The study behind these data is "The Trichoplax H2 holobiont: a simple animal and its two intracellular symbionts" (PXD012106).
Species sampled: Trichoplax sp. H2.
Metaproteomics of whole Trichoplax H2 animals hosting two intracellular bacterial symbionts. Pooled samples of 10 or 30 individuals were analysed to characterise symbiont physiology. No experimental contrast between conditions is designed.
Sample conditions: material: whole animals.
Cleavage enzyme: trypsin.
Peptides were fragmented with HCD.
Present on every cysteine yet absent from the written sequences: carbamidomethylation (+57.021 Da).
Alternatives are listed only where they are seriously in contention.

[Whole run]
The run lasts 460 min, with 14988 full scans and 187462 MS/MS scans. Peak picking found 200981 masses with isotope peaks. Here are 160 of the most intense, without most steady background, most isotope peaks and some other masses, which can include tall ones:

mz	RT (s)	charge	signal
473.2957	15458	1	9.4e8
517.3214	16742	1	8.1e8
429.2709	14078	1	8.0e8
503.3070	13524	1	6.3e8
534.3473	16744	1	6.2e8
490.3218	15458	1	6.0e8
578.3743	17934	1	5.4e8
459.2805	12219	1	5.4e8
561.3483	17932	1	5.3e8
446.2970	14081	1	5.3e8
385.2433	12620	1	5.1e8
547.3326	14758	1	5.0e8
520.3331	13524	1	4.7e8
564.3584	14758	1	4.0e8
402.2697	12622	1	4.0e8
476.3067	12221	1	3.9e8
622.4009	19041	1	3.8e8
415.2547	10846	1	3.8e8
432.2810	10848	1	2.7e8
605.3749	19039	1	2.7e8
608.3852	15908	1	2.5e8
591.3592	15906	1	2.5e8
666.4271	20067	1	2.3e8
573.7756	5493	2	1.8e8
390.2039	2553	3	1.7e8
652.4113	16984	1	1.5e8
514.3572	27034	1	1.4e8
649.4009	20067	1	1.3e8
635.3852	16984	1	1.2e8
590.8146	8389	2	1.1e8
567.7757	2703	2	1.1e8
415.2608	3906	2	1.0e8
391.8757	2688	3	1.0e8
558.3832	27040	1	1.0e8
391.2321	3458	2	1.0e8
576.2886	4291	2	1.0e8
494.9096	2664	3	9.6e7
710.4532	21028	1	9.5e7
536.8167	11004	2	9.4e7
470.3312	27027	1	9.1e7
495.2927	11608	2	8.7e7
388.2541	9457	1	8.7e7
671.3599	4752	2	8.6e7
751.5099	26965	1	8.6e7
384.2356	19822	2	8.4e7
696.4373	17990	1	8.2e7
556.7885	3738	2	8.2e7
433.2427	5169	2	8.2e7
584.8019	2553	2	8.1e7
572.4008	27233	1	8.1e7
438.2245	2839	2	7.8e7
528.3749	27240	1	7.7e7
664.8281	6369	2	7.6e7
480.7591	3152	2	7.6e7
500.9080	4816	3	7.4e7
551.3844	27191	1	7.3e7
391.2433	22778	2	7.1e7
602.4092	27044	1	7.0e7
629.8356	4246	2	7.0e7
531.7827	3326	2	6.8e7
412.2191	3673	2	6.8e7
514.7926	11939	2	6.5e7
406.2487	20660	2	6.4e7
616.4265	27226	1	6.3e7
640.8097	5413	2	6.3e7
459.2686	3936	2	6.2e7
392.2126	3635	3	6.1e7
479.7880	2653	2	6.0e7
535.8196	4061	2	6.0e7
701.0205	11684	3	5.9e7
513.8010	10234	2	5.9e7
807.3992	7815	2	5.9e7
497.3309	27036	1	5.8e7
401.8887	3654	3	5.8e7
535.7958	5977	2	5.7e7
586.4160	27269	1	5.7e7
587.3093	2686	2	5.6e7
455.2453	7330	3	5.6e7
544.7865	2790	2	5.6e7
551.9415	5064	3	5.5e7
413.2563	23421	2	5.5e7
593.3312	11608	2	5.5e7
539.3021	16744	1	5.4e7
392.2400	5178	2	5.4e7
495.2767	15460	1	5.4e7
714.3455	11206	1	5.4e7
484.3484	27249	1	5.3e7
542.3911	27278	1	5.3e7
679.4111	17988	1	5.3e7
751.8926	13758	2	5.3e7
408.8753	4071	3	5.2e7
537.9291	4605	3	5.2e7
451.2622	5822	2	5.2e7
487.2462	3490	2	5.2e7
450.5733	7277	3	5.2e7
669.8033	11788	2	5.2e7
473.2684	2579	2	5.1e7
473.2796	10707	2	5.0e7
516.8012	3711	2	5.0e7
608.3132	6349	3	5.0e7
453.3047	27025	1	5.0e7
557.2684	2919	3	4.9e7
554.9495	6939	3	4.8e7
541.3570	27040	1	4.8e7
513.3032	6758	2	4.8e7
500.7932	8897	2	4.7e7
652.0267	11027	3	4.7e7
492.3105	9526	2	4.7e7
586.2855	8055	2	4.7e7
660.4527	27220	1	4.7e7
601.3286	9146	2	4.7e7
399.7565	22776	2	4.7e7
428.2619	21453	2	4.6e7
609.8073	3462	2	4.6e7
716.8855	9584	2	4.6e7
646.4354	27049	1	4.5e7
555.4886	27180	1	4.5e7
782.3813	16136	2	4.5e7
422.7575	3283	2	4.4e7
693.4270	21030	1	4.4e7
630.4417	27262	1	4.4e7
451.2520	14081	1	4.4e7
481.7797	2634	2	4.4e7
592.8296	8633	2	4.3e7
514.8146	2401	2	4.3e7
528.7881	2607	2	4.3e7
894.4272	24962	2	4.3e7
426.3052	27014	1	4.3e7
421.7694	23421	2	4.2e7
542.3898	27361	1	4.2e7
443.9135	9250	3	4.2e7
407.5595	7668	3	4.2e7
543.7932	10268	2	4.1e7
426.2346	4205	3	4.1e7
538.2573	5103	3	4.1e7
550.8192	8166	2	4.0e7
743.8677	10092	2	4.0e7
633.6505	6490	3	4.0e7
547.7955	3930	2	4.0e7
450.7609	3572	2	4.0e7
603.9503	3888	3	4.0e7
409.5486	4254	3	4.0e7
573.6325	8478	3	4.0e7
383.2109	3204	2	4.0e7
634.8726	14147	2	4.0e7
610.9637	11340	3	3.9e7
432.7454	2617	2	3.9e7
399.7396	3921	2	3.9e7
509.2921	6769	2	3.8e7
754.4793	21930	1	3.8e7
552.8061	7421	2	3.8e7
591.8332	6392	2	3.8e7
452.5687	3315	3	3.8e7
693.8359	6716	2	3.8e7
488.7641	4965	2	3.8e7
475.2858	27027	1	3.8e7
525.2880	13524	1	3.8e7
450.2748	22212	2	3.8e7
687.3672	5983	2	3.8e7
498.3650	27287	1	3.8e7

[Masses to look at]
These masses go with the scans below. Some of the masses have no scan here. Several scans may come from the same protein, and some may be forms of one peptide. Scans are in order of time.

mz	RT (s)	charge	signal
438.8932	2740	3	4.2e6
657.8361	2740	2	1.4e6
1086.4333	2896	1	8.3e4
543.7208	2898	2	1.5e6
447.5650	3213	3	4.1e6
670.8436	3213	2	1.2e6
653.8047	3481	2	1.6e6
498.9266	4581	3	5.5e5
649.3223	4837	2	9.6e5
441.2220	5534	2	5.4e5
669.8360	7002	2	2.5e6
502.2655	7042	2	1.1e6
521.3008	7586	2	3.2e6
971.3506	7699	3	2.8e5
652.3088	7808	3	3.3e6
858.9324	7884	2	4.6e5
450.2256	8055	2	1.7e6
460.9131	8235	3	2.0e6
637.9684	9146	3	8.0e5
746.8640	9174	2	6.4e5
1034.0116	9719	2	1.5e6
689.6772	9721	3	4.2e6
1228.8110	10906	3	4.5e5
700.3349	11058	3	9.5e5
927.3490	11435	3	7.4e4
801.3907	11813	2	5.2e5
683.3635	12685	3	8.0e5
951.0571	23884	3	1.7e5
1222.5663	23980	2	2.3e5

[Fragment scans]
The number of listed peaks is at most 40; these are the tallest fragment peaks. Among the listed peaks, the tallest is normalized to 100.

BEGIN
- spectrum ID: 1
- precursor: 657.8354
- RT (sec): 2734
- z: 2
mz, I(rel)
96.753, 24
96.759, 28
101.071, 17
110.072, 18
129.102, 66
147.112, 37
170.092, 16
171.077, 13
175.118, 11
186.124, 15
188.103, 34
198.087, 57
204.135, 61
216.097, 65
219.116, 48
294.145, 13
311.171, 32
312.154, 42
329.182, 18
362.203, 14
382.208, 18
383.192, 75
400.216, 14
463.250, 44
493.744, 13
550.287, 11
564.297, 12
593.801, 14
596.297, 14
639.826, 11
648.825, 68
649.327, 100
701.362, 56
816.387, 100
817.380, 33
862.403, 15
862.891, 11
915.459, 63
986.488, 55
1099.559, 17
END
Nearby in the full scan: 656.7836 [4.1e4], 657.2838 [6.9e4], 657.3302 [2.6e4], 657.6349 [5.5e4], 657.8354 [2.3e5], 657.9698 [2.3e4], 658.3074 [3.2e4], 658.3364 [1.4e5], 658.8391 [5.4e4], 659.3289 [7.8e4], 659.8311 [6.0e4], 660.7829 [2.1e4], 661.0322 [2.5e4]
Peptide call: QSLAVDHTTGTGK
Reliability: very high, 99%
Source protein: MAM domain-containing protein (TRIADDRAFT_59475, B3S5U1, Trichoplax adhaerens)
Ion assignments: 816.39 is y8, 649.33 is p-NH3^2+, 383.19 is b4-NH3, 648.83 is p-H2O^2+, 129.10 is y1-H2O, 216.10 is b2, 915.46 is y9, 204.14 is y2, 198.09 is b2-H2O, 701.36 is y7, 986.49 is y10, 463.25 is y5, 312.15 is b3-NH3, 147.11 is y1, 188.10 is a2, 311.17 is b3-H2O, 110.07 is immonium H, 329.18 is b3, 382.21 is b4-H2O, 101.07 is a1, 1099.56 is y11, 186.12 is y2-H2O, 400.22 is b4, 593.80 is y12^2+, 362.20 is y4, 596.30 is b6-H2O, 493.74 is y10^2+, 564.30 is y6, 550.29 is y11^2+

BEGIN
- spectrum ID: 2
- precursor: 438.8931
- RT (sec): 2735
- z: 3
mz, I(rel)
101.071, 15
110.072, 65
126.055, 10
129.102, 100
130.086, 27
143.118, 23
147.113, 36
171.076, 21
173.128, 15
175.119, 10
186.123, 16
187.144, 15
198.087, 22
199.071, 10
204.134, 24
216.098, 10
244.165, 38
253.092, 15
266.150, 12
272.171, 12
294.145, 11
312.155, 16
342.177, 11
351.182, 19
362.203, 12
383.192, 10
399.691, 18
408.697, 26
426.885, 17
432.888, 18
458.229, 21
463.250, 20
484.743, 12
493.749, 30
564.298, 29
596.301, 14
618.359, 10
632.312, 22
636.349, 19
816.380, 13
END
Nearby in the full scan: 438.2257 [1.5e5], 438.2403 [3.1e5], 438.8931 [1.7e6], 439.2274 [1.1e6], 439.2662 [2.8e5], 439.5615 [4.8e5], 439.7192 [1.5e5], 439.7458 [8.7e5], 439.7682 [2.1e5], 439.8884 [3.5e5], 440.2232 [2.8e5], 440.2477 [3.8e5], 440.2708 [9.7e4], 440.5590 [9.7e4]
The same neutral mass as scan 1, at another charge and at about the same time. Recurring here: that scan's b2, y1, y2, y4, y5, y6, y8 and y10^2+.
Peptide call: QSLAVDHTTGTGK
Reliability: very high, 99%
Source protein: MAM domain-containing protein (TRIADDRAFT_59475, B3S5U1, Trichoplax adhaerens)
Ion assignments: 129.10 is y1-H2O, 110.07 is immonium H, 147.11 is y1, 493.75 is y10^2+, 564.30 is y6, 130.09 is y1-NH3, 408.70 is y8^2+, 204.13 is y2, 198.09 is b2-H2O, 458.23 is y9^2+, 463.25 is y5, 351.18 is y7^2+, 399.69 is y8-H2O^2+, 432.89 is p-H2O^3+, 312.16 is b3-NH3, 186.12 is y2-H2O, 253.09 is internal DH, 101.07 is a1, 596.30 is b6-H2O, 816.38 is y8, 484.74 is y10-H2O^2+, 362.20 is y4, 342.18 is y7-H2O^2+, 216.10 is b2, 199.07 is b2-NH3, 383.19 is b4-NH3

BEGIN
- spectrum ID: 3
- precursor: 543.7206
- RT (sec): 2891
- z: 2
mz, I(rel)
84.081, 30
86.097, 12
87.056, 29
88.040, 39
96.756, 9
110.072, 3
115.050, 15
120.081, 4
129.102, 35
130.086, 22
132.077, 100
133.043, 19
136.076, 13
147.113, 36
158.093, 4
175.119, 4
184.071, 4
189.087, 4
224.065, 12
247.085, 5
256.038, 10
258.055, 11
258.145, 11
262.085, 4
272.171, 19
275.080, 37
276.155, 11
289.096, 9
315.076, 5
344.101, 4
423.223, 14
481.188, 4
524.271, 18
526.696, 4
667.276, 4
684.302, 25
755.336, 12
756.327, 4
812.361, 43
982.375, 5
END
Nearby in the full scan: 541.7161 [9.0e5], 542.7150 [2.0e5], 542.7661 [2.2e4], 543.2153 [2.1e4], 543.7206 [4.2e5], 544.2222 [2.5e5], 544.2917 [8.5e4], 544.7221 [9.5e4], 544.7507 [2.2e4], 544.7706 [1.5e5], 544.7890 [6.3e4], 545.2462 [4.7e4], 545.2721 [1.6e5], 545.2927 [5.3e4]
Peptide call: NCGACTFEK
Reliability: very high, 99%
Source protein: MAM domain-containing protein (TRIADDRAFT_59475, B3S5U1, Trichoplax adhaerens)
Ion assignments: 812.36 is y7, 275.08 is b2, 147.11 is y1, 129.10 is y1-H2O, 84.08 is immonium K-NH3, 87.06 is a1, 684.30 is y5, 130.09 is y1-NH3, 133.04 is immonium C(cam), 524.27 is y4, 423.22 is y3, 755.34 is y6, 276.16 is y2, 258.06 is b2-NH3, 258.15 is y2-H2O, 289.10 is internal CGA, 247.09 is a2, 315.08 is b3-NH3, 120.08 is immonium F, 262.09 is internal CT, 667.28 is y5-NH3

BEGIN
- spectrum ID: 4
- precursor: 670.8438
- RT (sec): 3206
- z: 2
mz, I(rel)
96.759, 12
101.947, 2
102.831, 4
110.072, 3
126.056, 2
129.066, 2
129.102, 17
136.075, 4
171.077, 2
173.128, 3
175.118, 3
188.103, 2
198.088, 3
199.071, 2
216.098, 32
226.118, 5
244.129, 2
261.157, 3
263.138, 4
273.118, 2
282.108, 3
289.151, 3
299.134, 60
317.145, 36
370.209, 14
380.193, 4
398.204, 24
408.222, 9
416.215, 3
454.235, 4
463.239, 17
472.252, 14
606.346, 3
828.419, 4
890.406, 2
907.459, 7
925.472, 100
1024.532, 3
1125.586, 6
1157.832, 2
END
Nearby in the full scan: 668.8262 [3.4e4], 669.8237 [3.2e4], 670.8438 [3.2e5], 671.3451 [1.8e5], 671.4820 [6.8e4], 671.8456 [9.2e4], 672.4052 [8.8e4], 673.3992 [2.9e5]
Peptide call: TNTVPQIDHSTK
Reliability: high, 90%
Source protein: MAM domain-containing protein (TRIADDRAFT_59475, B3S5U1, Trichoplax adhaerens)
Ion assignments: 925.47 is y8, 299.13 is b3-H2O, 317.15 is b3, 216.10 is b2, 398.20 is b4-H2O, 129.10 is y1-H2O, 463.24 is y8^2+, 472.25 is y4, 907.46 is y8-H2O, 1125.59 is y10, 226.12 is internal PQ, 828.42 is y7, 110.07 is immonium H, 198.09 is b2-H2O, 416.22 is b4, 289.15 is a3, 1024.53 is y9, 188.10 is a2, 199.07 is b2-NH3

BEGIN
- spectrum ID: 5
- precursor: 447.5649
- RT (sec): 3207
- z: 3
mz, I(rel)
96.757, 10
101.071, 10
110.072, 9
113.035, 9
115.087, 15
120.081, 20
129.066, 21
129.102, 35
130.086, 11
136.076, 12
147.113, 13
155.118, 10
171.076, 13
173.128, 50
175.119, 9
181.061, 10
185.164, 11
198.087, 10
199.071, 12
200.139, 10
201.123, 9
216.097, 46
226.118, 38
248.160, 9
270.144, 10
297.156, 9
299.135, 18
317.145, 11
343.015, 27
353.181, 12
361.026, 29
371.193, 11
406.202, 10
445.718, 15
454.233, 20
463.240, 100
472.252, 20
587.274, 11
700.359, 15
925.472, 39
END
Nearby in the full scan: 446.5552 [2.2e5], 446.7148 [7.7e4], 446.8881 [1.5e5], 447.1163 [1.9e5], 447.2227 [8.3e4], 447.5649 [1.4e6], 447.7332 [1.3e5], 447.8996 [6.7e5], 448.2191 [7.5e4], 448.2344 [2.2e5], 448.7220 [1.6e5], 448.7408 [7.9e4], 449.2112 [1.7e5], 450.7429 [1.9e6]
Same neutral mass as scan 4, in a different charge state and at about the same time. The peaks in common include scan 4's b2, b3, y4, y8 and y8^2+.
Peptide call: TNTVPQIDHSTK
Reliability: very high, 99%
Source protein: MAM domain-containing protein (TRIADDRAFT_59475, B3S5U1, Trichoplax adhaerens)
Ion assignments: 463.24 is y8^2+, 173.13 is internal TV-CO, 216.10 is b2, 925.47 is y8, 226.12 is internal PQ, 129.10 is y1-H2O, 472.25 is y4, 299.14 is b3-H2O, 700.36 is y6, 147.11 is y1, 199.07 is b2-NH3, 130.09 is y1-NH3, 587.27 is y5, 317.15 is b3, 406.20 is y7-NH3^2+, 198.09 is b2-H2O, 101.07 is immonium Q, 248.16 is y2, 201.12 is internal TV, 110.07 is immonium H

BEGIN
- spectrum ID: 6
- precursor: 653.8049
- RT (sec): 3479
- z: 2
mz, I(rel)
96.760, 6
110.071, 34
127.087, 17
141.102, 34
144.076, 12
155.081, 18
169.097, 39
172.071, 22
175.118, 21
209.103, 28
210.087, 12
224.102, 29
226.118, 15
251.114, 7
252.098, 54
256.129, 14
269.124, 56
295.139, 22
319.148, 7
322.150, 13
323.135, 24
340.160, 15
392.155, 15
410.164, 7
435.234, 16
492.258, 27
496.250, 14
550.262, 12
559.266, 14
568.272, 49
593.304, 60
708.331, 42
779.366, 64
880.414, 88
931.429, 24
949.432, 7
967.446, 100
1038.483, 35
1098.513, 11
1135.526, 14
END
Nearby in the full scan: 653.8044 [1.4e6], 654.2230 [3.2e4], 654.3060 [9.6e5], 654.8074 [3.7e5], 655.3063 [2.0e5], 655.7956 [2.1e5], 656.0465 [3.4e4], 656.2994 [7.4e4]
Peptide call: NGPASTADTGPYR
Reliability: very high, 99%
Source protein: MAM domain-containing protein (TRIADDRAFT_59475, B3S5U1, Trichoplax adhaerens)
Ion assignments: 967.45 is y9, 880.41 is y8, 779.37 is y7, 593.30 is y5, 269.12 is b3, 252.10 is b3-NH3, 568.27 is y11^2+, 708.33 is y6, 169.10 is internal PA, 1038.48 is y10, 141.10 is internal PA-CO, 492.26 is y4, 323.14 is b4-NH3, 172.07 is b2, 175.12 is y1, 155.08 is internal GP, 127.09 is internal GP-CO, 435.23 is y3, 340.16 is b4, 226.12 is internal GPA, 256.13 is internal PAS, 1135.53 is y11, 559.27 is y11-H2O^2+, 322.15 is b4-H2O, 144.08 is a2, 251.11 is b3-H2O, 410.16 is b5-NH3, 949.43 is y9-H2O

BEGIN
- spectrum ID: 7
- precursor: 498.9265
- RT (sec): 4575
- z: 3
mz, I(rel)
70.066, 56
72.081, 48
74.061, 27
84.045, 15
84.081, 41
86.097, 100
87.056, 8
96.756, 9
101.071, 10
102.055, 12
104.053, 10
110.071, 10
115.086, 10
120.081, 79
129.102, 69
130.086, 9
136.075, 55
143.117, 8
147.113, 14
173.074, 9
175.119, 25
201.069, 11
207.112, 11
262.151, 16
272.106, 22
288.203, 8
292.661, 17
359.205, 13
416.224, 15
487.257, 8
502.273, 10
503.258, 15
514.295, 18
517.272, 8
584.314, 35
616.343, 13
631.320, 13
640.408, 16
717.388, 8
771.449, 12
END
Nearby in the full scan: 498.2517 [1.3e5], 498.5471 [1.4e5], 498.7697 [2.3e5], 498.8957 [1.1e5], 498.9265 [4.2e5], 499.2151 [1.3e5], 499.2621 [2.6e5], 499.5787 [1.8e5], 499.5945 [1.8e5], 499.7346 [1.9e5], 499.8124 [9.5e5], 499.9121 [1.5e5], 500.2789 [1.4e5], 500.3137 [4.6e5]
Peptide call: RSGTTLTFNTGPSR
Reliability: very high, 99%
Source protein: MAM domain-containing protein (TRIADDRAFT_59475, B3S5U1, Trichoplax adhaerens)
Ion assignments: 86.10 is immonium L/I, 120.08 is immonium F, 70.07 is immonium P, 74.06 is immonium T, 175.12 is y1, 262.15 is y2, 416.22 is y4, 503.26 is b5, 359.21 is y3, 616.34 is b6, 631.32 is y6, 517.27 is y5, 717.39 is b7, 87.06 is immonium N

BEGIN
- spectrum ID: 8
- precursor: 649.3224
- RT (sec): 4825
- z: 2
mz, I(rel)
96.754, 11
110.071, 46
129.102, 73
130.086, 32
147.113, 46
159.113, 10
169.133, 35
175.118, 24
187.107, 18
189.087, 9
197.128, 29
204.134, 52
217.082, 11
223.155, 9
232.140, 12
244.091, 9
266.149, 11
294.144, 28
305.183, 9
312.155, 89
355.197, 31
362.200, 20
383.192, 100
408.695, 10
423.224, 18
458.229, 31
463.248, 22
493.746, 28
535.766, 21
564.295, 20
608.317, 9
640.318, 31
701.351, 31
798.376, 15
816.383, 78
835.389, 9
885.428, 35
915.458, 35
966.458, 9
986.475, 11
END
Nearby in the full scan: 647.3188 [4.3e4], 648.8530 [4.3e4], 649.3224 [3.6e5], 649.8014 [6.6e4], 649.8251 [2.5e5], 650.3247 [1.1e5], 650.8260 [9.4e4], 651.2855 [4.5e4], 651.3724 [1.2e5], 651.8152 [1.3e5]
Against scan 1, this peptide measures about 17.03 Da lighter. Recurring here: that scan's y4, y5, y6, y7, y8, y9, y10 and y10^2+. Moved by the same mass: that scan's b3 to 312.16, b4 to 383.19.
Peptide call: (pyro)-QSLAVDHTTGTGK
Reliability: very high, 99%
Source protein: MAM domain-containing protein (TRIADDRAFT_59475, B3S5U1, Trichoplax adhaerens)
Ion assignments: 383.19 is b4, 312.16 is b3, 816.38 is y8, 129.10 is y1-H2O, 204.13 is y2, 147.11 is y1, 110.07 is immonium H, 915.46 is y9, 130.09 is y1-NH3, 458.23 is y9^2+, 701.35 is y7, 355.20 is a4, 640.32 is p-H2O^2+, 294.14 is b3-H2O, 493.75 is y10^2+, 463.25 is y5, 564.30 is y6, 362.20 is y4, 187.11 is y2-NH3, 798.38 is y8-H2O, 986.48 is y10, 408.70 is y8^2+, 305.18 is y3, 835.39 is b8

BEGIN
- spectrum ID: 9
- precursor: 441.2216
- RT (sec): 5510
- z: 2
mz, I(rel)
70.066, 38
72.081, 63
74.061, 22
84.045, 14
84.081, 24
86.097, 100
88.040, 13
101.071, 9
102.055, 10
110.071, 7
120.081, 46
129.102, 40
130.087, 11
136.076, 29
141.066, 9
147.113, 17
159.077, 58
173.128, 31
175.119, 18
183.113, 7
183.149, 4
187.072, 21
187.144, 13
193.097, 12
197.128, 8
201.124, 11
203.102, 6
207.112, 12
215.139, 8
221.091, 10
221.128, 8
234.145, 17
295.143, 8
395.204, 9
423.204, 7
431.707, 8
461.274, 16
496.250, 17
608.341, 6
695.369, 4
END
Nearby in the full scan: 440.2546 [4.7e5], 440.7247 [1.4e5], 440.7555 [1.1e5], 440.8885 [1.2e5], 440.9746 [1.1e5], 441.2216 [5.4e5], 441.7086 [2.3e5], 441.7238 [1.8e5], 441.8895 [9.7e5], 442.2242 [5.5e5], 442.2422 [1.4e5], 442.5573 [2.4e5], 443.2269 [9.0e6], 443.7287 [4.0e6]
Peptide call: DASFGGISK
Reliability: high, 85%
Other possibilities: something unlisted - very low, 15%
Source protein: MAM domain-containing protein (TRIADDRAFT_59475, B3S5U1, Trichoplax adhaerens)
Ion assignments: 86.10 is immonium L/I, 159.08 is a2, 120.08 is immonium F, 129.10 is y1-H2O, 173.13 is internal IS-CO, 84.08 is immonium K-NH3, 187.07 is b2, 147.11 is y1, 234.15 is y2, 461.27 is y5, 88.04 is a1, 130.09 is y1-NH3, 201.12 is internal IS, 183.11 is internal IS-H2O, 608.34 is y6, 695.37 is y7

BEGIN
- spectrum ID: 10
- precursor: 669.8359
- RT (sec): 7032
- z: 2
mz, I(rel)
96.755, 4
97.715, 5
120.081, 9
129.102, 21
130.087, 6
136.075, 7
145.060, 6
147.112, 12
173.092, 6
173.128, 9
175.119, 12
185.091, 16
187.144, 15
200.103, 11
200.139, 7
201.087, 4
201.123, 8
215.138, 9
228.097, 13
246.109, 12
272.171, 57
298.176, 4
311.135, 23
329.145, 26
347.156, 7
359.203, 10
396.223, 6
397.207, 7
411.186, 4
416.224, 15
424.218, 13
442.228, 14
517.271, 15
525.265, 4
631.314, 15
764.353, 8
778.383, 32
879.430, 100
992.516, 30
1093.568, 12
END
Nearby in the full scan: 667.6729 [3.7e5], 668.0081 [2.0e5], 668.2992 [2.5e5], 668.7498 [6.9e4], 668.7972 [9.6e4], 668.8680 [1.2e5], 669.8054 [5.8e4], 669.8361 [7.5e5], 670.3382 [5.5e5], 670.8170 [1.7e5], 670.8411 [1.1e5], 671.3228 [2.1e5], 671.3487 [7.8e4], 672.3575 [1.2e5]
Compared with scan 7, the neutral mass is about 156.10 Da lighter. Recurring here: that scan's y1, y3, y4, y5 and y6. Shifted by that mass: scan 7's b5 to 347.16 (b4 here).
Peptide call: SGTTLTFNTGPSR
Reliability: very high, 99%
Source protein: MAM domain-containing protein (TRIADDRAFT_59475, B3S5U1, Trichoplax adhaerens)
Ion assignments: 879.43 is y8, 778.38 is y7, 992.52 is y9, 329.15 is b4-H2O, 185.09 is internal PS, 416.22 is y4, 517.27 is y5, 631.31 is y6, 187.14 is internal TL-CO, 442.23 is b5-H2O, 228.10 is b3-H2O, 246.11 is b3, 1093.57 is y10, 175.12 is y1, 359.20 is y3, 215.14 is internal TL, 120.08 is immonium F, 347.16 is b4, 145.06 is b2

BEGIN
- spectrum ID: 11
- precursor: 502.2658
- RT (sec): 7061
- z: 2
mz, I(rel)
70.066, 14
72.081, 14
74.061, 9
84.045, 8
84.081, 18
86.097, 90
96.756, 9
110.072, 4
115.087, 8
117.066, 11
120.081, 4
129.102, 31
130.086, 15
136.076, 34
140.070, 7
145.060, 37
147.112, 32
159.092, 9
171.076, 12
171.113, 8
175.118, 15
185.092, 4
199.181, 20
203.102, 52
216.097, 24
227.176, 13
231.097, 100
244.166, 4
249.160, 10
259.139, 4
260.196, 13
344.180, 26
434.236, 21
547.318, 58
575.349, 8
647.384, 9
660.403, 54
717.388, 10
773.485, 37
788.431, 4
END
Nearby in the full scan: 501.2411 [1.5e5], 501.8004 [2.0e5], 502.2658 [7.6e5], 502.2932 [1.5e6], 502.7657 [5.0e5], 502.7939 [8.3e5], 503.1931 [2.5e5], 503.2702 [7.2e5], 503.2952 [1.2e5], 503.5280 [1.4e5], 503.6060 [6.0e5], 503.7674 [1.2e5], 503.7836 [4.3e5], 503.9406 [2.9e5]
Peptide call: SGAAGDVWLK
Reliability: very high, 99%
Source protein: MAM domain-containing protein (TRIADDRAFT_59475, B3S5U1, Trichoplax adhaerens)
Ion assignments: 86.10 is immonium L/I, 145.06 is b2, 147.11 is y1, 129.10 is y1-H2O, 216.10 is b3, 84.08 is immonium K-NH3, 130.09 is y1-NH3, 72.08 is immonium V, 260.20 is y2, 117.07 is a2, 717.39 is y6, 159.09 is immonium W, 788.43 is y7
Probably mixed in: TEIIISATR, 2+, precursor 502.29. Ions: 175.12 is y1, 231.10 is b2, 344.18 is b3, 434.24 is y4, 547.32 is y5, 660.40 is y6, 773.49 is y7

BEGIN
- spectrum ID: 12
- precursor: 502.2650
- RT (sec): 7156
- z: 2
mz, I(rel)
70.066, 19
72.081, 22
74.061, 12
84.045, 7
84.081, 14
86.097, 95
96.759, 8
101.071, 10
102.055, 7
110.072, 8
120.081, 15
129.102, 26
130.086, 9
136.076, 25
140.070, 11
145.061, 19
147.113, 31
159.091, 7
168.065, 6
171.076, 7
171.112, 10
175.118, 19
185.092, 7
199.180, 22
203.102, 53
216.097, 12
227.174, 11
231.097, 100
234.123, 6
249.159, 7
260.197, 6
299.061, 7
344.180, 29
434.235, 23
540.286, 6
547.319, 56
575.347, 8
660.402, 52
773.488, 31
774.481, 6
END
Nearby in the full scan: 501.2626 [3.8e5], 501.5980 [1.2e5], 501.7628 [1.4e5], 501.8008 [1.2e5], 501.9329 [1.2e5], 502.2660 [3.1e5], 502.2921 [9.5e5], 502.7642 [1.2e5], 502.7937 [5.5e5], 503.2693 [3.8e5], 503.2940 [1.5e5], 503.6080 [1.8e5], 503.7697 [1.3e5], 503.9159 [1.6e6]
Same precursor as scan 11, but 2 min later. Shared peaks include that scan's b2, b3, y1 and y2.
Peptide call: SGAAGDVWLK
Reliability: high, 90%
Source protein: MAM domain-containing protein (TRIADDRAFT_59475, B3S5U1, Trichoplax adhaerens)
Ion assignments: 86.10 is immonium L/I, 147.11 is y1, 129.10 is y1-H2O, 72.08 is immonium V, 145.06 is b2, 84.08 is immonium K-NH3, 216.10 is b3, 130.09 is y1-NH3, 159.09 is immonium W, 260.20 is y2
Probably mixed in: TEIIISATR, 2+, precursor 502.29. Ions: 175.12 is y1, 231.10 is b2, 344.18 is b3, 434.24 is y4, 547.32 is y5, 660.40 is y6, 773.49 is y7

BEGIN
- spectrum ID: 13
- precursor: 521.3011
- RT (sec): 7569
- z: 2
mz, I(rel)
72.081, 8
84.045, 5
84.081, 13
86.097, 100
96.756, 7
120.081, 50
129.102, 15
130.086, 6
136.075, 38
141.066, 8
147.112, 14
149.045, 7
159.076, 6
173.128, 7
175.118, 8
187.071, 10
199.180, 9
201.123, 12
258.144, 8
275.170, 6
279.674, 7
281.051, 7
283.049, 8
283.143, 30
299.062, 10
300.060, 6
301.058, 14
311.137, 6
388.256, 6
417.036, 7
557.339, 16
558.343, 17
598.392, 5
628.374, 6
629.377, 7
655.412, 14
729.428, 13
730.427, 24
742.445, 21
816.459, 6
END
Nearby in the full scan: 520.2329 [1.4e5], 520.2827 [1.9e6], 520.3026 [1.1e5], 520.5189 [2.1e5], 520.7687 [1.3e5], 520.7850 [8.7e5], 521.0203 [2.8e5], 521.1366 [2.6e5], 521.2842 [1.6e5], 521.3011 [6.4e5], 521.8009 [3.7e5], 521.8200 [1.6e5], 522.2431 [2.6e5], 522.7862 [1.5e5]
Peptide call: ADLSGPLIQK
Reliability: very high, 99%
Source protein: MAM domain-containing protein (TRIADDRAFT_59475, B3S5U1, Trichoplax adhaerens)
Ion assignments: 86.10 is immonium L/I, 742.45 is y7, 129.10 is y1-H2O, 655.41 is y6, 147.11 is y1, 84.08 is immonium K-NH3, 187.07 is b2, 258.14 is y2-NH3, 130.09 is y1-NH3, 275.17 is y2, 159.08 is a2, 388.26 is y3, 598.39 is y5, 84.05 is immonium Q-NH3

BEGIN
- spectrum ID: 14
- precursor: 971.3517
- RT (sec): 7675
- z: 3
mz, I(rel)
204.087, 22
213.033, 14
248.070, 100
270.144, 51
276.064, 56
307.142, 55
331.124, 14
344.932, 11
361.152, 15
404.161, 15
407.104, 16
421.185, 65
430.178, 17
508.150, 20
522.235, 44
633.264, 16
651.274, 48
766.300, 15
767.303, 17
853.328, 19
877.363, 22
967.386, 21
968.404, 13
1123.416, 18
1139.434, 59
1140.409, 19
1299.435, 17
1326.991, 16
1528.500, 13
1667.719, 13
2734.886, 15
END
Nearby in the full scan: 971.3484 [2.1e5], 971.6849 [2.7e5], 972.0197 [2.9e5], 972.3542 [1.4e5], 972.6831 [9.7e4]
Peptide call: SCISSDQVCDMTNDCGDNSDETNCK
Reliability: very high, 99%
Source protein: MAM domain-containing protein (TRIADDRAFT_59475, B3S5U1, Trichoplax adhaerens)
Ion assignments: 248.07 is b2, 421.19 is y3, 1139.43 is y10, 276.06 is internal CD, 307.14 is y2, 651.27 is y5, 522.24 is y4, 877.36 is b8, 967.39 is y8, 508.15 is internal CDMT, 853.33 is y7, 430.18 is b4-H2O, 1299.44 is y11, 407.10 is internal CDM, 633.26 is y5-H2O, 766.30 is y6, 361.15 is b3, 404.16 is y3-NH3, 331.12 is internal SDQ, 1528.50 is y13

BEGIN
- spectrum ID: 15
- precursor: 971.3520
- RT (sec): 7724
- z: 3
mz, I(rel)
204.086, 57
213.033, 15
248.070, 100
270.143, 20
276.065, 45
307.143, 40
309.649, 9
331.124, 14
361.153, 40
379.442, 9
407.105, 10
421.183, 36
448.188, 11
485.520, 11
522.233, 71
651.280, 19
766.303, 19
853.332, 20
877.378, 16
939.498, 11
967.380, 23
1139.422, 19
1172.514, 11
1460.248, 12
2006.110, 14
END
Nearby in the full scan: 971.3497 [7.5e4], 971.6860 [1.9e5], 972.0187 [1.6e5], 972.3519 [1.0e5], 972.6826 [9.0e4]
Same precursor as scan 14. Recurring here: that scan's y2, y3, y4, y5, y6, y7, y8 and y10.
Peptide call: SCISSDQVCDMTNDCGDNSDETNCK
Reliability: very high, 99%
Source protein: MAM domain-containing protein (TRIADDRAFT_59475, B3S5U1, Trichoplax adhaerens)
Ion assignments: 248.07 is b2, 522.23 is y4, 276.07 is internal CD, 307.14 is y2, 361.15 is b3, 421.18 is y3, 967.38 is y8, 853.33 is y7, 1139.42 is y10, 651.28 is y5, 766.30 is y6, 877.38 is b8, 331.12 is internal SDQ, 448.19 is b4, 407.11 is internal CDM

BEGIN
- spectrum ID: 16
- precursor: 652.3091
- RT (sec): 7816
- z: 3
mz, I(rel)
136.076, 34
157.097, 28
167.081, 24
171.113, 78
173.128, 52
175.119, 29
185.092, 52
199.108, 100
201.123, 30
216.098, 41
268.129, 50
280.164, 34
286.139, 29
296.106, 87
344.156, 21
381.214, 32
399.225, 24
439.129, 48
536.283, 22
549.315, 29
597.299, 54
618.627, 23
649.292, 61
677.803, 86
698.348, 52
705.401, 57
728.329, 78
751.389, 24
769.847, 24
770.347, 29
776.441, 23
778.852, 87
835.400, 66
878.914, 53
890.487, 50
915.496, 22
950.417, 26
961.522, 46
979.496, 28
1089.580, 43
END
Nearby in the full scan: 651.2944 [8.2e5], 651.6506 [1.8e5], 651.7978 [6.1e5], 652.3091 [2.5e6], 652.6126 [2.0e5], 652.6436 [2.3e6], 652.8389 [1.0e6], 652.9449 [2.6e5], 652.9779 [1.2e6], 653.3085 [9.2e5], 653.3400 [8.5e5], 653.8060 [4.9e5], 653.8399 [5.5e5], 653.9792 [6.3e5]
Peptide call: TPSLTTGPSYDHTTFSSR
Reliability: very high, 99%
Source protein: MAM domain-containing protein (TRIADDRAFT_59475, B3S5U1, Trichoplax adhaerens)
Ion assignments: 199.11 is b2, 778.85 is y14^2+, 677.80 is y12^2+, 171.11 is a2, 728.33 is y13^2+, 835.40 is y7, 649.29 is y11^2+, 597.30 is y5, 878.91 is y16^2+, 698.35 is y6, 185.09 is internal PS, 173.13 is internal SL-CO, 268.13 is b3-H2O, 136.08 is immonium Y, 381.21 is b4-H2O, 201.12 is internal SL, 286.14 is b3, 770.35 is y14-NH3^2+, 175.12 is y1, 157.10 is internal PS-CO, 769.85 is y14-H2O^2+, 399.23 is b4, 167.08 is internal PS-H2O, 618.63 is y17^3+

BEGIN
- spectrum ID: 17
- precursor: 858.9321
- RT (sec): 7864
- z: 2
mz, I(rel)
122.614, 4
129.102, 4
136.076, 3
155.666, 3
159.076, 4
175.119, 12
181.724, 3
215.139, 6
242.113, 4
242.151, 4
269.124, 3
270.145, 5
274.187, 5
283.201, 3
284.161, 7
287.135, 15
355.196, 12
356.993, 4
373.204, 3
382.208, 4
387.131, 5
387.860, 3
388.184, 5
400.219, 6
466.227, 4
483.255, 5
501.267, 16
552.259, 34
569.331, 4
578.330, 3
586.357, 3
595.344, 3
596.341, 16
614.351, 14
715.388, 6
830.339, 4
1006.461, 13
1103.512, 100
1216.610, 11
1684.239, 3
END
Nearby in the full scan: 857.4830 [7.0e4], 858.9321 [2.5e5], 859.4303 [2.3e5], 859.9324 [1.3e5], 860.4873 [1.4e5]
Peptide call: LTSAQLPPTGTSCEVR
Reliability: high, 90%
Source protein: MAM domain-containing protein (TRIADDRAFT_59475, B3S5U1, Trichoplax adhaerens)
Ion assignments: 1103.51 is y10, 552.26 is y10^2+, 501.27 is b5, 596.34 is b6-H2O, 287.14 is internal SAQ, 614.35 is b6, 1006.46 is y9, 175.12 is y1, 355.20 is b4-H2O, 284.16 is b3-H2O, 215.14 is b2, 400.22 is internal SAQL, 274.19 is y2, 483.26 is b5-H2O, 388.18 is internal TSAQ, 242.15 is internal QL, 159.08 is internal SA, 269.12 is internal SAQ-H2O, 586.36 is a6, 373.20 is b4

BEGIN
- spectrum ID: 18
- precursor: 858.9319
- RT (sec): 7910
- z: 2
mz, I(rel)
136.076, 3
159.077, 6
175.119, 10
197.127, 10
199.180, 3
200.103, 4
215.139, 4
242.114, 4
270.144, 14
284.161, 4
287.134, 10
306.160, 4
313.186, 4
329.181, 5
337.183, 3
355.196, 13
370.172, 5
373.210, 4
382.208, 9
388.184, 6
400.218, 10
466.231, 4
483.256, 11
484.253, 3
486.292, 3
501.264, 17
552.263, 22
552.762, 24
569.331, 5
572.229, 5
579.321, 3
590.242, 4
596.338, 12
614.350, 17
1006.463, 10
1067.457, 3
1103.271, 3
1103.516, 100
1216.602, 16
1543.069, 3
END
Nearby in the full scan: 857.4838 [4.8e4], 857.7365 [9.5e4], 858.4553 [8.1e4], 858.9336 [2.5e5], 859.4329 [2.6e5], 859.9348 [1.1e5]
Same precursor as scan 17. Recurring here: scan 17's b2, b4, b5, b6, y1, y9, y10 and y10^2+.
Peptide call: LTSAQLPPTGTSCEVR
Reliability: high, 90%
Source protein: MAM domain-containing protein (TRIADDRAFT_59475, B3S5U1, Trichoplax adhaerens)
Ion assignments: 1103.52 is y10, 552.76 is y10^2+ M+1, 552.26 is y10^2+, 501.26 is b5, 614.35 is b6, 1216.60 is y11, 355.20 is b4-H2O, 596.34 is b6-H2O, 483.26 is b5-H2O, 197.13 is b2-H2O, 1006.46 is y9, 400.22 is internal SAQL, 287.13 is internal SAQ, 175.12 is y1, 388.18 is internal TSAQ, 159.08 is internal SA, 215.14 is b2, 200.10 is internal AQ, 284.16 is b3-H2O, 313.19 is internal AQL, 373.21 is b4

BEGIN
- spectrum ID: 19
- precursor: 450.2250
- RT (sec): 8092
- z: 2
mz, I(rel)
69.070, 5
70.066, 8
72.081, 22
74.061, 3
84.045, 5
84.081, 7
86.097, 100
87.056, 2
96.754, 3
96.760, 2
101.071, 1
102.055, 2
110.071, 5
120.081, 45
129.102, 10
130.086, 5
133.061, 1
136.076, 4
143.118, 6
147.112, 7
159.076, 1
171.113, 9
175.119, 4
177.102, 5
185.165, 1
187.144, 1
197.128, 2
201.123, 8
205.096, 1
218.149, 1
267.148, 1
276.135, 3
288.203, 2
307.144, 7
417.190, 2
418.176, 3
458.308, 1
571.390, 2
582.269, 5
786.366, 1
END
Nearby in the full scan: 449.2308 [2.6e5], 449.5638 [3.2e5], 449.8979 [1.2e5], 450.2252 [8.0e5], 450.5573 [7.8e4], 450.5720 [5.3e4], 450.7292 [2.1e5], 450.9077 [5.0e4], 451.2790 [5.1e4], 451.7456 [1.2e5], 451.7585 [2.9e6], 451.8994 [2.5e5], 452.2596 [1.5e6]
Peptide call: IGFFQCK
Reliability: very high, 99%
Source protein: MAM domain-containing protein (TRIADDRAFT_59475, B3S5U1, Trichoplax adhaerens)
Ion assignments: 86.10 is immonium L/I, 120.08 is immonium F, 129.10 is y1-H2O, 171.11 is b2, 307.14 is y2, 84.08 is immonium K-NH3, 147.11 is y1, 143.12 is a2, 130.09 is y1-NH3, 84.05 is immonium Q-NH3, 582.27 is y4, 177.10 is internal GF-CO, 418.18 is y3-NH3, 276.14 is internal FQ, 417.19 is y3-H2O, 101.07 is immonium Q, 786.37 is y6, 205.10 is internal GF

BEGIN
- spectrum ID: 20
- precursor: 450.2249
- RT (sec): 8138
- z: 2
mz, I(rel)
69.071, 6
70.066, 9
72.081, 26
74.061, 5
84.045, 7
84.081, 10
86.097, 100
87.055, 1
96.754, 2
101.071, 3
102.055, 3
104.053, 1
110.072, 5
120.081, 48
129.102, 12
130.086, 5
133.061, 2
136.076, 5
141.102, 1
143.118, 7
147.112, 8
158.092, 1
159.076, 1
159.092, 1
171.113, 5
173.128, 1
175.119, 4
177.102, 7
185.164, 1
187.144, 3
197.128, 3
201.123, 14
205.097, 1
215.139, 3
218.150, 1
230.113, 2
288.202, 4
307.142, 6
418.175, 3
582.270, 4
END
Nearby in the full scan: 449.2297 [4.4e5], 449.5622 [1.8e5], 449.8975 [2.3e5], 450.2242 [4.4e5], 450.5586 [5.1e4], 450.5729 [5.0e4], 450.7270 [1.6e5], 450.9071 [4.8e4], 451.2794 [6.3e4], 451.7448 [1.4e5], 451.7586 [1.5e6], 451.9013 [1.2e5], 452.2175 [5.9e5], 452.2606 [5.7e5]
The same precursor as scan 19. Shared peaks include scan 19's b2, y1, y2 and y4.
Peptide call: IGFFQCK
Reliability: high, 95%
Source protein: MAM domain-containing protein (TRIADDRAFT_59475, B3S5U1, Trichoplax adhaerens)
Ion assignments: 86.10 is immonium L/I, 120.08 is immonium F, 129.10 is y1-H2O, 84.08 is immonium K-NH3, 147.11 is y1, 177.10 is internal GF-CO, 84.05 is immonium Q-NH3, 143.12 is a2, 307.14 is y2, 171.11 is b2, 130.09 is y1-NH3, 582.27 is y4, 418.18 is y3-NH3, 101.07 is immonium Q, 205.10 is internal GF

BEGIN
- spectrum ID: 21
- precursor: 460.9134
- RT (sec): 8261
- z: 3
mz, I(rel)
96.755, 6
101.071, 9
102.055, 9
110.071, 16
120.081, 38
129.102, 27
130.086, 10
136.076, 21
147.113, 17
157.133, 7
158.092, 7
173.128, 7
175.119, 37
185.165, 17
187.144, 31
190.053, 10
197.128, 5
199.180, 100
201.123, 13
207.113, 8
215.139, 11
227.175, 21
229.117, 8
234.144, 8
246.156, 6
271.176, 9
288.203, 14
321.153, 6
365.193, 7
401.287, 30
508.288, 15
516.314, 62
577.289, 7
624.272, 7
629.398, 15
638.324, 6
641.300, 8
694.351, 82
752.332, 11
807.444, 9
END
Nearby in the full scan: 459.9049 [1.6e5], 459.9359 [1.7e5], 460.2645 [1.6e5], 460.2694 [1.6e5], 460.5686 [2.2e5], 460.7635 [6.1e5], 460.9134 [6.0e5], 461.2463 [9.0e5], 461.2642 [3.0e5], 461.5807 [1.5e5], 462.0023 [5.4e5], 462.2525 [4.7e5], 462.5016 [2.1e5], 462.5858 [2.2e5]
Peptide call: NLHGSDQLDLLR
Reliability: very high, 99%
Source protein: MAM domain-containing protein (TRIADDRAFT_59475, B3S5U1, Trichoplax adhaerens)
Ion assignments: 516.31 is y4, 175.12 is y1, 401.29 is y3, 110.07 is immonium H, 629.40 is y5, 288.20 is y2, 752.33 is b7, 101.07 is immonium Q, 271.18 is y2-NH3, 624.27 is b6, 158.09 is y1-NH3, 365.19 is b3

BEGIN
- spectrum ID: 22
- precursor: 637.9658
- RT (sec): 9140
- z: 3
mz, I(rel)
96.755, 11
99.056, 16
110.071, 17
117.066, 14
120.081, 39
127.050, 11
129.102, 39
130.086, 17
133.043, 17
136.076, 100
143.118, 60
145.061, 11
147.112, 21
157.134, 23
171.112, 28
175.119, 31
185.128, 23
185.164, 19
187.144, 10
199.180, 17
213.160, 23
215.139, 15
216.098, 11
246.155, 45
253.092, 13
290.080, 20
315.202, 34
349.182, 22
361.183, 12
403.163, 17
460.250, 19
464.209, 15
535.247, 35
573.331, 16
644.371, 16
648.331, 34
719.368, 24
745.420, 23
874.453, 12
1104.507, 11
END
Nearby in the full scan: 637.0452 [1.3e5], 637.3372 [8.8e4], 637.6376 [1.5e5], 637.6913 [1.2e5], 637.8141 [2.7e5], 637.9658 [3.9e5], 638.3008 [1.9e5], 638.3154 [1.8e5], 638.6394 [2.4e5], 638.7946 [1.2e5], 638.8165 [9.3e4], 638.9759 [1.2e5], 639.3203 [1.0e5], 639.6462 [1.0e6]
Peptide call: DHTLGTYAGNYALADSSR
Reliability: high, 90%
Source protein: MAM domain-containing protein (TRIADDRAFT_59475, B3S5U1, Trichoplax adhaerens)
Ion assignments: 136.08 is immonium Y, 535.25 is y5, 648.33 is y6, 175.12 is y1, 719.37 is y7, 349.18 is y3, 110.07 is immonium H, 464.21 is y4, 253.09 is b2, 127.05 is b2^2+

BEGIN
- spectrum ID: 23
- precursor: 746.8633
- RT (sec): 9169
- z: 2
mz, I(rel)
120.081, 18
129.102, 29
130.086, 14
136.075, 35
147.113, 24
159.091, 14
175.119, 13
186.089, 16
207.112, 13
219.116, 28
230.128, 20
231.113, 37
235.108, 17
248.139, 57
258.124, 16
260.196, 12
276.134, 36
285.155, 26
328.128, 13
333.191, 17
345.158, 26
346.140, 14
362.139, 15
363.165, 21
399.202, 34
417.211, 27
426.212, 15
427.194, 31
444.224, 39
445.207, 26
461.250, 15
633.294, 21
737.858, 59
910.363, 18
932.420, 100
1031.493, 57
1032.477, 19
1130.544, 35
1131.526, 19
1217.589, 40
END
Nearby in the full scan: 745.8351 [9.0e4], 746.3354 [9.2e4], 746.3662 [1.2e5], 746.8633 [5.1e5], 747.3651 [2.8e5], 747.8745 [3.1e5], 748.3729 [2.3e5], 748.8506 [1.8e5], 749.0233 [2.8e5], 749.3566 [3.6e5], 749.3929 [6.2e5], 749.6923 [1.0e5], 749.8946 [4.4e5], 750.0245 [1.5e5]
Peptide call: QFSVVGNQGDQWK
Reliability: very high, 99%
Source protein: MAM domain-containing protein (TRIADDRAFT_59475, B3S5U1, Trichoplax adhaerens)
Ion assignments: 932.42 is y8, 737.86 is p-H2O^2+, 1031.49 is y9, 248.14 is a2, 1217.59 is y11, 444.22 is b4-H2O, 276.13 is b2, 1130.54 is y10, 129.10 is y1-H2O, 445.21 is b4-NH3, 345.16 is b3-H2O, 147.11 is y1, 633.29 is y5, 363.17 is b3, 1032.48 is b10, 120.08 is immonium F, 235.11 is internal FS, 333.19 is y2, 258.12 is b2-H2O, 186.09 is internal QG, 461.25 is y3, 130.09 is y1-NH3, 159.09 is immonium W, 346.14 is b3-NH3, 207.11 is internal FS-CO

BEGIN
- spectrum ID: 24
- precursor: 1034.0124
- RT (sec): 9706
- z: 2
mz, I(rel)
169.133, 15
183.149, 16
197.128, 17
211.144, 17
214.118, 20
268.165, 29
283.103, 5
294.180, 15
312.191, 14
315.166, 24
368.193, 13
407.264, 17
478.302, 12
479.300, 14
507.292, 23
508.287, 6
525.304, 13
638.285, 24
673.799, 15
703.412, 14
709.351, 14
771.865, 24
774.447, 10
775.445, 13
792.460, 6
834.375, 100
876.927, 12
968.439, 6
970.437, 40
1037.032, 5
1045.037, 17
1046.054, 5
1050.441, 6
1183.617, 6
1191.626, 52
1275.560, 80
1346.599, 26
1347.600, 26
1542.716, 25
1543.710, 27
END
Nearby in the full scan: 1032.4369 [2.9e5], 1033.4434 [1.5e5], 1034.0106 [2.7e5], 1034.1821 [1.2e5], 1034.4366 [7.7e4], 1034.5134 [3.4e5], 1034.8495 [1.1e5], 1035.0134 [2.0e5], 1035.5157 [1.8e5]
Peptide call: VNTPLPVAPQTDPGCSTGQK
Reliability: high, 90%
Source protein: MAM domain-containing protein (TRIADDRAFT_59475, B3S5U1, Trichoplax adhaerens)
Ion assignments: 834.38 is y8, 1275.56 is y12, 268.17 is internal PVA, 1543.71 is y15 M+1, 1347.60 is y13 M+1, 1346.60 is y13, 1542.72 is y15, 638.29 is y12^2+, 771.87 is y15^2+, 315.17 is b3, 507.29 is b5-H2O, 214.12 is b2, 211.14 is internal PL, 407.26 is internal PLPV, 197.13 is internal PV, 183.15 is internal PL-CO, 294.18 is internal TPL-H2O, 673.80 is y13^2+, 169.13 is internal PV-CO, 703.41 is b7-H2O, 312.19 is internal TPL, 525.30 is b5, 478.30 is internal PLPVA, 876.93 is y17^2+, 774.45 is b8-H2O, 1050.44 is y10, 792.46 is b8

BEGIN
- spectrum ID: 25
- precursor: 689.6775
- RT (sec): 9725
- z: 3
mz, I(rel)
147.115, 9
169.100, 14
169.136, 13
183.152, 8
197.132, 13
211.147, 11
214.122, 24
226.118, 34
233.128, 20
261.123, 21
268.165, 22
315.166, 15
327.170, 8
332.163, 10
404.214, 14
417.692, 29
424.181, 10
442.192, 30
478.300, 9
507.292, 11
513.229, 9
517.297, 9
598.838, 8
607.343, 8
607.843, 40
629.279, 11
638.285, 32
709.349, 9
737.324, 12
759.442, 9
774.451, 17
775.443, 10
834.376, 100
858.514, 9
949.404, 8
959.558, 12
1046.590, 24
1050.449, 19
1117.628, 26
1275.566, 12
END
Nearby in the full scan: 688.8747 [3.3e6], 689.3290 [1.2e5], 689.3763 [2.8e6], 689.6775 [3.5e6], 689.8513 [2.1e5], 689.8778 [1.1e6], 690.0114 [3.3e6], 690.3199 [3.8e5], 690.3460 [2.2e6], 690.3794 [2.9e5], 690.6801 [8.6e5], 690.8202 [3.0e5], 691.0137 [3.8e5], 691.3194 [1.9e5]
Same neutral mass as scan 24, at another charge and at about the same time. The peaks in common include scan 24's b2, b3, y8, y10, y12 and y12^2+.
Peptide call: VNTPLPVAPQTDPGCSTGQK
Reliability: high, 90%
Source protein: MAM domain-containing protein (TRIADDRAFT_59475, B3S5U1, Trichoplax adhaerens)
Ion assignments: 834.38 is y8, 226.12 is internal PQ, 638.29 is y12^2+, 442.19 is internal PQTD, 417.69 is y8^2+, 214.12 is b2, 268.17 is internal PVA, 1050.45 is y10, 774.45 is b8-H2O, 315.17 is b3, 1275.57 is y12, 737.32 is y7, 507.29 is b5-H2O, 629.28 is y12-H2O^2+, 775.44 is b8-NH3, 147.12 is y1, 478.30 is internal PLPVA, 949.40 is y9

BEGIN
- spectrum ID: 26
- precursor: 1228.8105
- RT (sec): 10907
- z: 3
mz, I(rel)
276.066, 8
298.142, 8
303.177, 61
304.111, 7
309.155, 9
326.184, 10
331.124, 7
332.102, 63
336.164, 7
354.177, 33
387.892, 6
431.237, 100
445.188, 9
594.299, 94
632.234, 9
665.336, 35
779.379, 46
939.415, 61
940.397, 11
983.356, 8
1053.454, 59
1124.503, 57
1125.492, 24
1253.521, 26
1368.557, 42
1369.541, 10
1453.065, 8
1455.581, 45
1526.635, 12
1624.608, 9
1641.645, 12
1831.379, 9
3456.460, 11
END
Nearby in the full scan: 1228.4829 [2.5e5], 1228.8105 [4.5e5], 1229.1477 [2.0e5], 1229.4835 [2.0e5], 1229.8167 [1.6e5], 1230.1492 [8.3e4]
Peptide call: GNCISNDQQCDFSQDCLDASDEANCNAYQQR with an M+1 precursor
Reliability: high, 95%
Source protein: MAM domain-containing protein (TRIADDRAFT_59475, B3S5U1, Trichoplax adhaerens)
Ion assignments: 431.24 is y3, 594.30 is y4, 332.10 is b3, 303.18 is y2, 939.42 is y7, 1053.45 is y8, 1124.50 is y9, 779.38 is y6, 1455.58 is y12, 1368.56 is y11, 665.34 is y5, 1253.52 is y10, 1641.65 is y14, 1526.64 is y13, 445.19 is b4, 1624.61 is y14-NH3, 1453.07 is y24-H2O^2+, 276.07 is internal CD, 304.11 is a3, 331.12 is internal SQD

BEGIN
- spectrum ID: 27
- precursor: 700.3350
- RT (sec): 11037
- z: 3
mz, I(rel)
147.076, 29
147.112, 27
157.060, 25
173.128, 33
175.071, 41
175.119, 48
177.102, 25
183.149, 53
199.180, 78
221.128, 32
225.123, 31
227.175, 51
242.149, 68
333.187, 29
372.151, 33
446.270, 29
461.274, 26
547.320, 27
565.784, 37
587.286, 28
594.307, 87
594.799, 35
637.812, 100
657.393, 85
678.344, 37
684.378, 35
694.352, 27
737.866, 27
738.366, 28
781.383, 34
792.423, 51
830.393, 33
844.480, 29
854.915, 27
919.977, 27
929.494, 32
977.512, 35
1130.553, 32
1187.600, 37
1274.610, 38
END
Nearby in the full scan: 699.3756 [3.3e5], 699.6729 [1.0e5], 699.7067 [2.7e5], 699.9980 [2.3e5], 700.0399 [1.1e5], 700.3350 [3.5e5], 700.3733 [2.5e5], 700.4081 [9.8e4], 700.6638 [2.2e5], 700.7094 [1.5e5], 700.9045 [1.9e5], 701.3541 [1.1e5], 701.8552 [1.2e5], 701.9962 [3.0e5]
Peptide call: SSGGTFSSLSGPSFDHTLGTR with an M+1 precursor
Reliability: very high, 99%
Source protein: MAM domain-containing protein (TRIADDRAFT_59475, B3S5U1, Trichoplax adhaerens)
Ion assignments: 637.81 is y12^2+, 175.12 is y1, 175.07 is b2, 1274.61 is y12, 565.78 is y10^2+, 684.38 is y6, 781.38 is y15^2+, 372.15 is b5-H2O, 1130.55 is y10, 333.19 is y3, 446.27 is y4, 147.08 is a2, 738.37 is y14^2+ M+1, 547.32 is y5, 737.87 is y14^2+, 694.35 is y13^2+, 854.92 is y16^2+, 157.06 is b2-H2O

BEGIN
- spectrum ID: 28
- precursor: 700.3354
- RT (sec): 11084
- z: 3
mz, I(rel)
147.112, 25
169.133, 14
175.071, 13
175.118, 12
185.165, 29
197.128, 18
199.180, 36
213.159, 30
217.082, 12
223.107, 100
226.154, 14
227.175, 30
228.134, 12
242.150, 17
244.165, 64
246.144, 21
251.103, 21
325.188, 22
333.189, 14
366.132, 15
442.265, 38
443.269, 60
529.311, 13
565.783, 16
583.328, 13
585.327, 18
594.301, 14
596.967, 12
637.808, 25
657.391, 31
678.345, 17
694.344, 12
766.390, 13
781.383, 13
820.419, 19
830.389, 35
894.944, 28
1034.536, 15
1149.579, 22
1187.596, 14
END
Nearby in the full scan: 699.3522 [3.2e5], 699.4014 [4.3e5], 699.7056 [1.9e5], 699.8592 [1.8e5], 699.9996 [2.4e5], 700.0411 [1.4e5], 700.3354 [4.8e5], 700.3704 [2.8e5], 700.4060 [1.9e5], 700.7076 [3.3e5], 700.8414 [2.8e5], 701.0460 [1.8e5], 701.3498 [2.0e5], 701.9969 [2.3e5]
Peptide call: SSGGTFSSLSGPSFDHTLGTR with an M+1 precursor
Reliability: high, 90%
Source protein: MAM domain-containing protein (TRIADDRAFT_59475, B3S5U1, Trichoplax adhaerens)
Ion assignments: 637.81 is y12^2+, 565.78 is y10^2+, 333.19 is y3, 781.38 is y15^2+, 529.31 is y5-H2O, 175.07 is b2, 175.12 is y1, 694.34 is y13^2+

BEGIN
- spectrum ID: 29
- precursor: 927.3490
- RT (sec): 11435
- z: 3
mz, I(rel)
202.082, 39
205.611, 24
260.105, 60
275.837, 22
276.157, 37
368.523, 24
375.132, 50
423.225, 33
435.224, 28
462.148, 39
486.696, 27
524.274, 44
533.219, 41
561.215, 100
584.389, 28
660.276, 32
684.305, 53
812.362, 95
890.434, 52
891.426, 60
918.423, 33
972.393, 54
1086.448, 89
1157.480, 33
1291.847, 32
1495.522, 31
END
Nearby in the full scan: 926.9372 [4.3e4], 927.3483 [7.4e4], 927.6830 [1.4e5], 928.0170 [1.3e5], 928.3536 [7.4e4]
Compared with scan 3, this peptide measures about 1693.60 Da heavier. Recurring here: scan 3's y2, y3, y4, y5 and y7.
Peptide call: VCDWVNDCADGSDEANCGACTFEK
Reliability: very high, 99%
Source protein: MAM domain-containing protein (TRIADDRAFT_59475, B3S5U1, Trichoplax adhaerens)
Ion assignments: 561.22 is b4, 812.36 is y7, 1086.45 is y9, 260.11 is b2, 972.39 is y8, 684.31 is y5, 375.13 is b3, 524.27 is y4, 533.22 is a4, 462.15 is internal CDW, 276.16 is y2, 1157.48 is y10, 423.23 is y3, 660.28 is b5, 486.70 is y8^2+

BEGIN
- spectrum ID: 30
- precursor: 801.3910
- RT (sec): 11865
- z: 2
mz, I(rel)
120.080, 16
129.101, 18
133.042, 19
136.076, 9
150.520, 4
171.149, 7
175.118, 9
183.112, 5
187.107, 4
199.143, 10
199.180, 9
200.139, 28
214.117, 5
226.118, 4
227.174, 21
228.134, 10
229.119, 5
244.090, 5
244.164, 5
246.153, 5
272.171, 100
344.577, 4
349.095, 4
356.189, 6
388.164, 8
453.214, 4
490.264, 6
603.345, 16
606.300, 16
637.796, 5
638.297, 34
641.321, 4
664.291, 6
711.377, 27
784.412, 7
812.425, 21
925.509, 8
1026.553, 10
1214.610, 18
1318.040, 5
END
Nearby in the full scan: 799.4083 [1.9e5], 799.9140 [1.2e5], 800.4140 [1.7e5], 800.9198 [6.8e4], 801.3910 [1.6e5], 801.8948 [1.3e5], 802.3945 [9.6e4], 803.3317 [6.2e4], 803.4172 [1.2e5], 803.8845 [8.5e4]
Peptide call: NLCGMTITPINDPR
Reliability: very high, 99%
Source protein: MAM domain-containing protein (TRIADDRAFT_59475, B3S5U1, Trichoplax adhaerens)
Ion assignments: 272.17 is y2, 200.14 is a2, 711.38 is y6, 812.43 is y7, 133.04 is immonium C(cam), 1214.61 is y11, 228.13 is b2, 1026.55 is y9, 175.12 is y1, 388.16 is b3, 925.51 is y8

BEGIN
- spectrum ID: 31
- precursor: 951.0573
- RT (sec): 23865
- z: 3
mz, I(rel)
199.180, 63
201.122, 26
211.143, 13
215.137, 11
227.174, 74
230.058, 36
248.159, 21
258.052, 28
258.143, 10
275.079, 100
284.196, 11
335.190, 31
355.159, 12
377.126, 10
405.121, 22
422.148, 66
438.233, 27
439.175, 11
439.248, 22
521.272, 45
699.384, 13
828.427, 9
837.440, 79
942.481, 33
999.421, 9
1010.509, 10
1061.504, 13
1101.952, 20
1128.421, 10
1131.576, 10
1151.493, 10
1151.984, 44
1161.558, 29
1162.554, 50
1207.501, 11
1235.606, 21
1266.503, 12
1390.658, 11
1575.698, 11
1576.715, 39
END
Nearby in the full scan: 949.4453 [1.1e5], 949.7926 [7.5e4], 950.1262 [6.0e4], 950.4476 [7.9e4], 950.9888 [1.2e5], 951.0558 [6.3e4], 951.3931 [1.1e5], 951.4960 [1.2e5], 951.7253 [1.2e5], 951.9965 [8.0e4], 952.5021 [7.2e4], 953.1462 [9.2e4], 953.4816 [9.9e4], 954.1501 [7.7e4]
Peptide call: CNFQTGFCGWTNLHDDDFDWSTK
Reliability: high, 90%
Source protein: MAM domain-containing protein (TRIADDRAFT_59475, B3S5U1, Trichoplax adhaerens)
Ion assignments: 275.08 is b2, 422.15 is b3, 521.27 is y4, 335.19 is y3, 258.05 is b2-NH3, 405.12 is b3-NH3, 248.16 is y2

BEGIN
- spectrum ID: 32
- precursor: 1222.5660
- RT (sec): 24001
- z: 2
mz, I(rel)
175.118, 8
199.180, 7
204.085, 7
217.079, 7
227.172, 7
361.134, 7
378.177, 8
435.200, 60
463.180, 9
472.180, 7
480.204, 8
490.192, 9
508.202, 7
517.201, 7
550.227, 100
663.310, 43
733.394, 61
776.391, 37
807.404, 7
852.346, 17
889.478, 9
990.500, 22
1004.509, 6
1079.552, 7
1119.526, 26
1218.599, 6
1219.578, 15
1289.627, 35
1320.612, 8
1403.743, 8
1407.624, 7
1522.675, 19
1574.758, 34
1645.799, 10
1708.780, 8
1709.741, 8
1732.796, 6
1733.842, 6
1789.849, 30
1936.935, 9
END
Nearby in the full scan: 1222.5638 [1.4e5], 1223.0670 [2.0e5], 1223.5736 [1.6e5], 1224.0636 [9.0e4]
Peptide call: GSTDFFGSAGDIAVDDILLN(deam)GCAK
Reliability: very high, 99%
Source protein: MAM domain-containing protein (TRIADDRAFT_59475, B3S5U1, Trichoplax adhaerens)
Ion assignments: 550.23 is y5, 435.20 is y4, 663.31 is y6, 776.39 is y7, 1289.63 is y12, 1574.76 is y15, 1789.85 is y18, 1119.53 is y10, 852.35 is b9-H2O, 1645.80 is y16, 490.19 is b5-H2O, 889.48 is y8, 1936.94 is y19, 480.20 is a5, 378.18 is y3, 361.13 is b4, 508.20 is b5, 217.08 is internal TD, 1004.51 is y9, 1218.60 is y11

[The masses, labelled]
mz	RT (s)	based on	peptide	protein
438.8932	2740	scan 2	QSLAVDHTTGTGK	MAM domain-containing protein (B3S5U1)
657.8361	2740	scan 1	QSLAVDHTTGTGK	MAM domain-containing protein (B3S5U1)
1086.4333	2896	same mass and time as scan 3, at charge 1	NCGACTFEK	MAM domain-containing protein (B3S5U1)
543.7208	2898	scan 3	NCGACTFEK	MAM domain-containing protein (B3S5U1)
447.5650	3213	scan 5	TNTVPQIDHSTK	MAM domain-containing protein (B3S5U1)
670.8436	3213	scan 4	TNTVPQIDHSTK	MAM domain-containing protein (B3S5U1)
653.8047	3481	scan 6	NGPASTADTGPYR	MAM domain-containing protein (B3S5U1)
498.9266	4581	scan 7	RSGTTLTFNTGPSR	MAM domain-containing protein (B3S5U1)
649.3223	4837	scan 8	(pyro)-QSLAVDHTTGTGK	MAM domain-containing protein (B3S5U1)
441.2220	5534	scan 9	DASFGGISK	MAM domain-containing protein (B3S5U1)
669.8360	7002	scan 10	SGTTLTFNTGPSR	MAM domain-containing protein (B3S5U1)
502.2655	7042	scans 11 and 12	SGAAGDVWLK	MAM domain-containing protein (B3S5U1)
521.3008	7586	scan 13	ADLSGPLIQK	MAM domain-containing protein (B3S5U1)
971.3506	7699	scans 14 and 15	SCISSDQVCDMTNDCGDNSDETNCK	MAM domain-containing protein (B3S5U1)
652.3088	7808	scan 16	TPSLTTGPSYDHTTFSSR	MAM domain-containing protein (B3S5U1)
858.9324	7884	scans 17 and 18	LTSAQLPPTGTSCEVR	MAM domain-containing protein (B3S5U1)
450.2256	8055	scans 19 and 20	IGFFQCK	MAM domain-containing protein (B3S5U1)
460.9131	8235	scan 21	NLHGSDQLDLLR	MAM domain-containing protein (B3S5U1)
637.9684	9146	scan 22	DHTLGTYAGNYALADSSR	MAM domain-containing protein (B3S5U1)
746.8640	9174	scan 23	QFSVVGNQGDQWK	MAM domain-containing protein (B3S5U1)
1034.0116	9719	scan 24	VNTPLPVAPQTDPGCSTGQK	MAM domain-containing protein (B3S5U1)
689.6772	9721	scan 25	VNTPLPVAPQTDPGCSTGQK	MAM domain-containing protein (B3S5U1)
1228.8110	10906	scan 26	GNCISNDQQCDFSQDCLDASDEANCNAYQQR with an M+1 precursor	MAM domain-containing protein (B3S5U1)
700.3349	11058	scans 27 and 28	SSGGTFSSLSGPSFDHTLGTR with an M+1 precursor	MAM domain-containing protein (B3S5U1)
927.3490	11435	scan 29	VCDWVNDCADGSDEANCGACTFEK	MAM domain-containing protein (B3S5U1)
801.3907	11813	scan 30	NLCGMTITPINDPR	MAM domain-containing protein (B3S5U1)
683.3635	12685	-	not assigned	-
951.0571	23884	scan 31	CNFQTGFCGWTNLHDDDFDWSTK	MAM domain-containing protein (B3S5U1)
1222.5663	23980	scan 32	GSTDFFGSAGDIAVDDILLN(deam)GCAK	MAM domain-containing protein (B3S5U1)

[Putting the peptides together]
- Scans 1, 2, 3, 4, 5, 6, 7, 8, 9, 10, 11, 12, 13, 14, 15, 16, 17, 18, 19, 20, 21, 22, 23, 24, 25, 26, 27, 28, 29, 30, 31 and 32: 23 peptides of MAM domain-containing protein (TRIADDRAFT_59475, B3S5U1, Trichoplax adhaerens). These scans cover residues 874-885, 1098-1109, 1131-1146, 1298-1311, 1385-1394, 1465-1473, 1480-1488, 1699-1719, 1783-1795, 1837-1856, 2023-2046, 2290-2313, 2335-2352, 2369-2378, 2484-2568, 2748-2761, 2778-2790, 2923-2929 and 2932-2956 of its 4196 residues.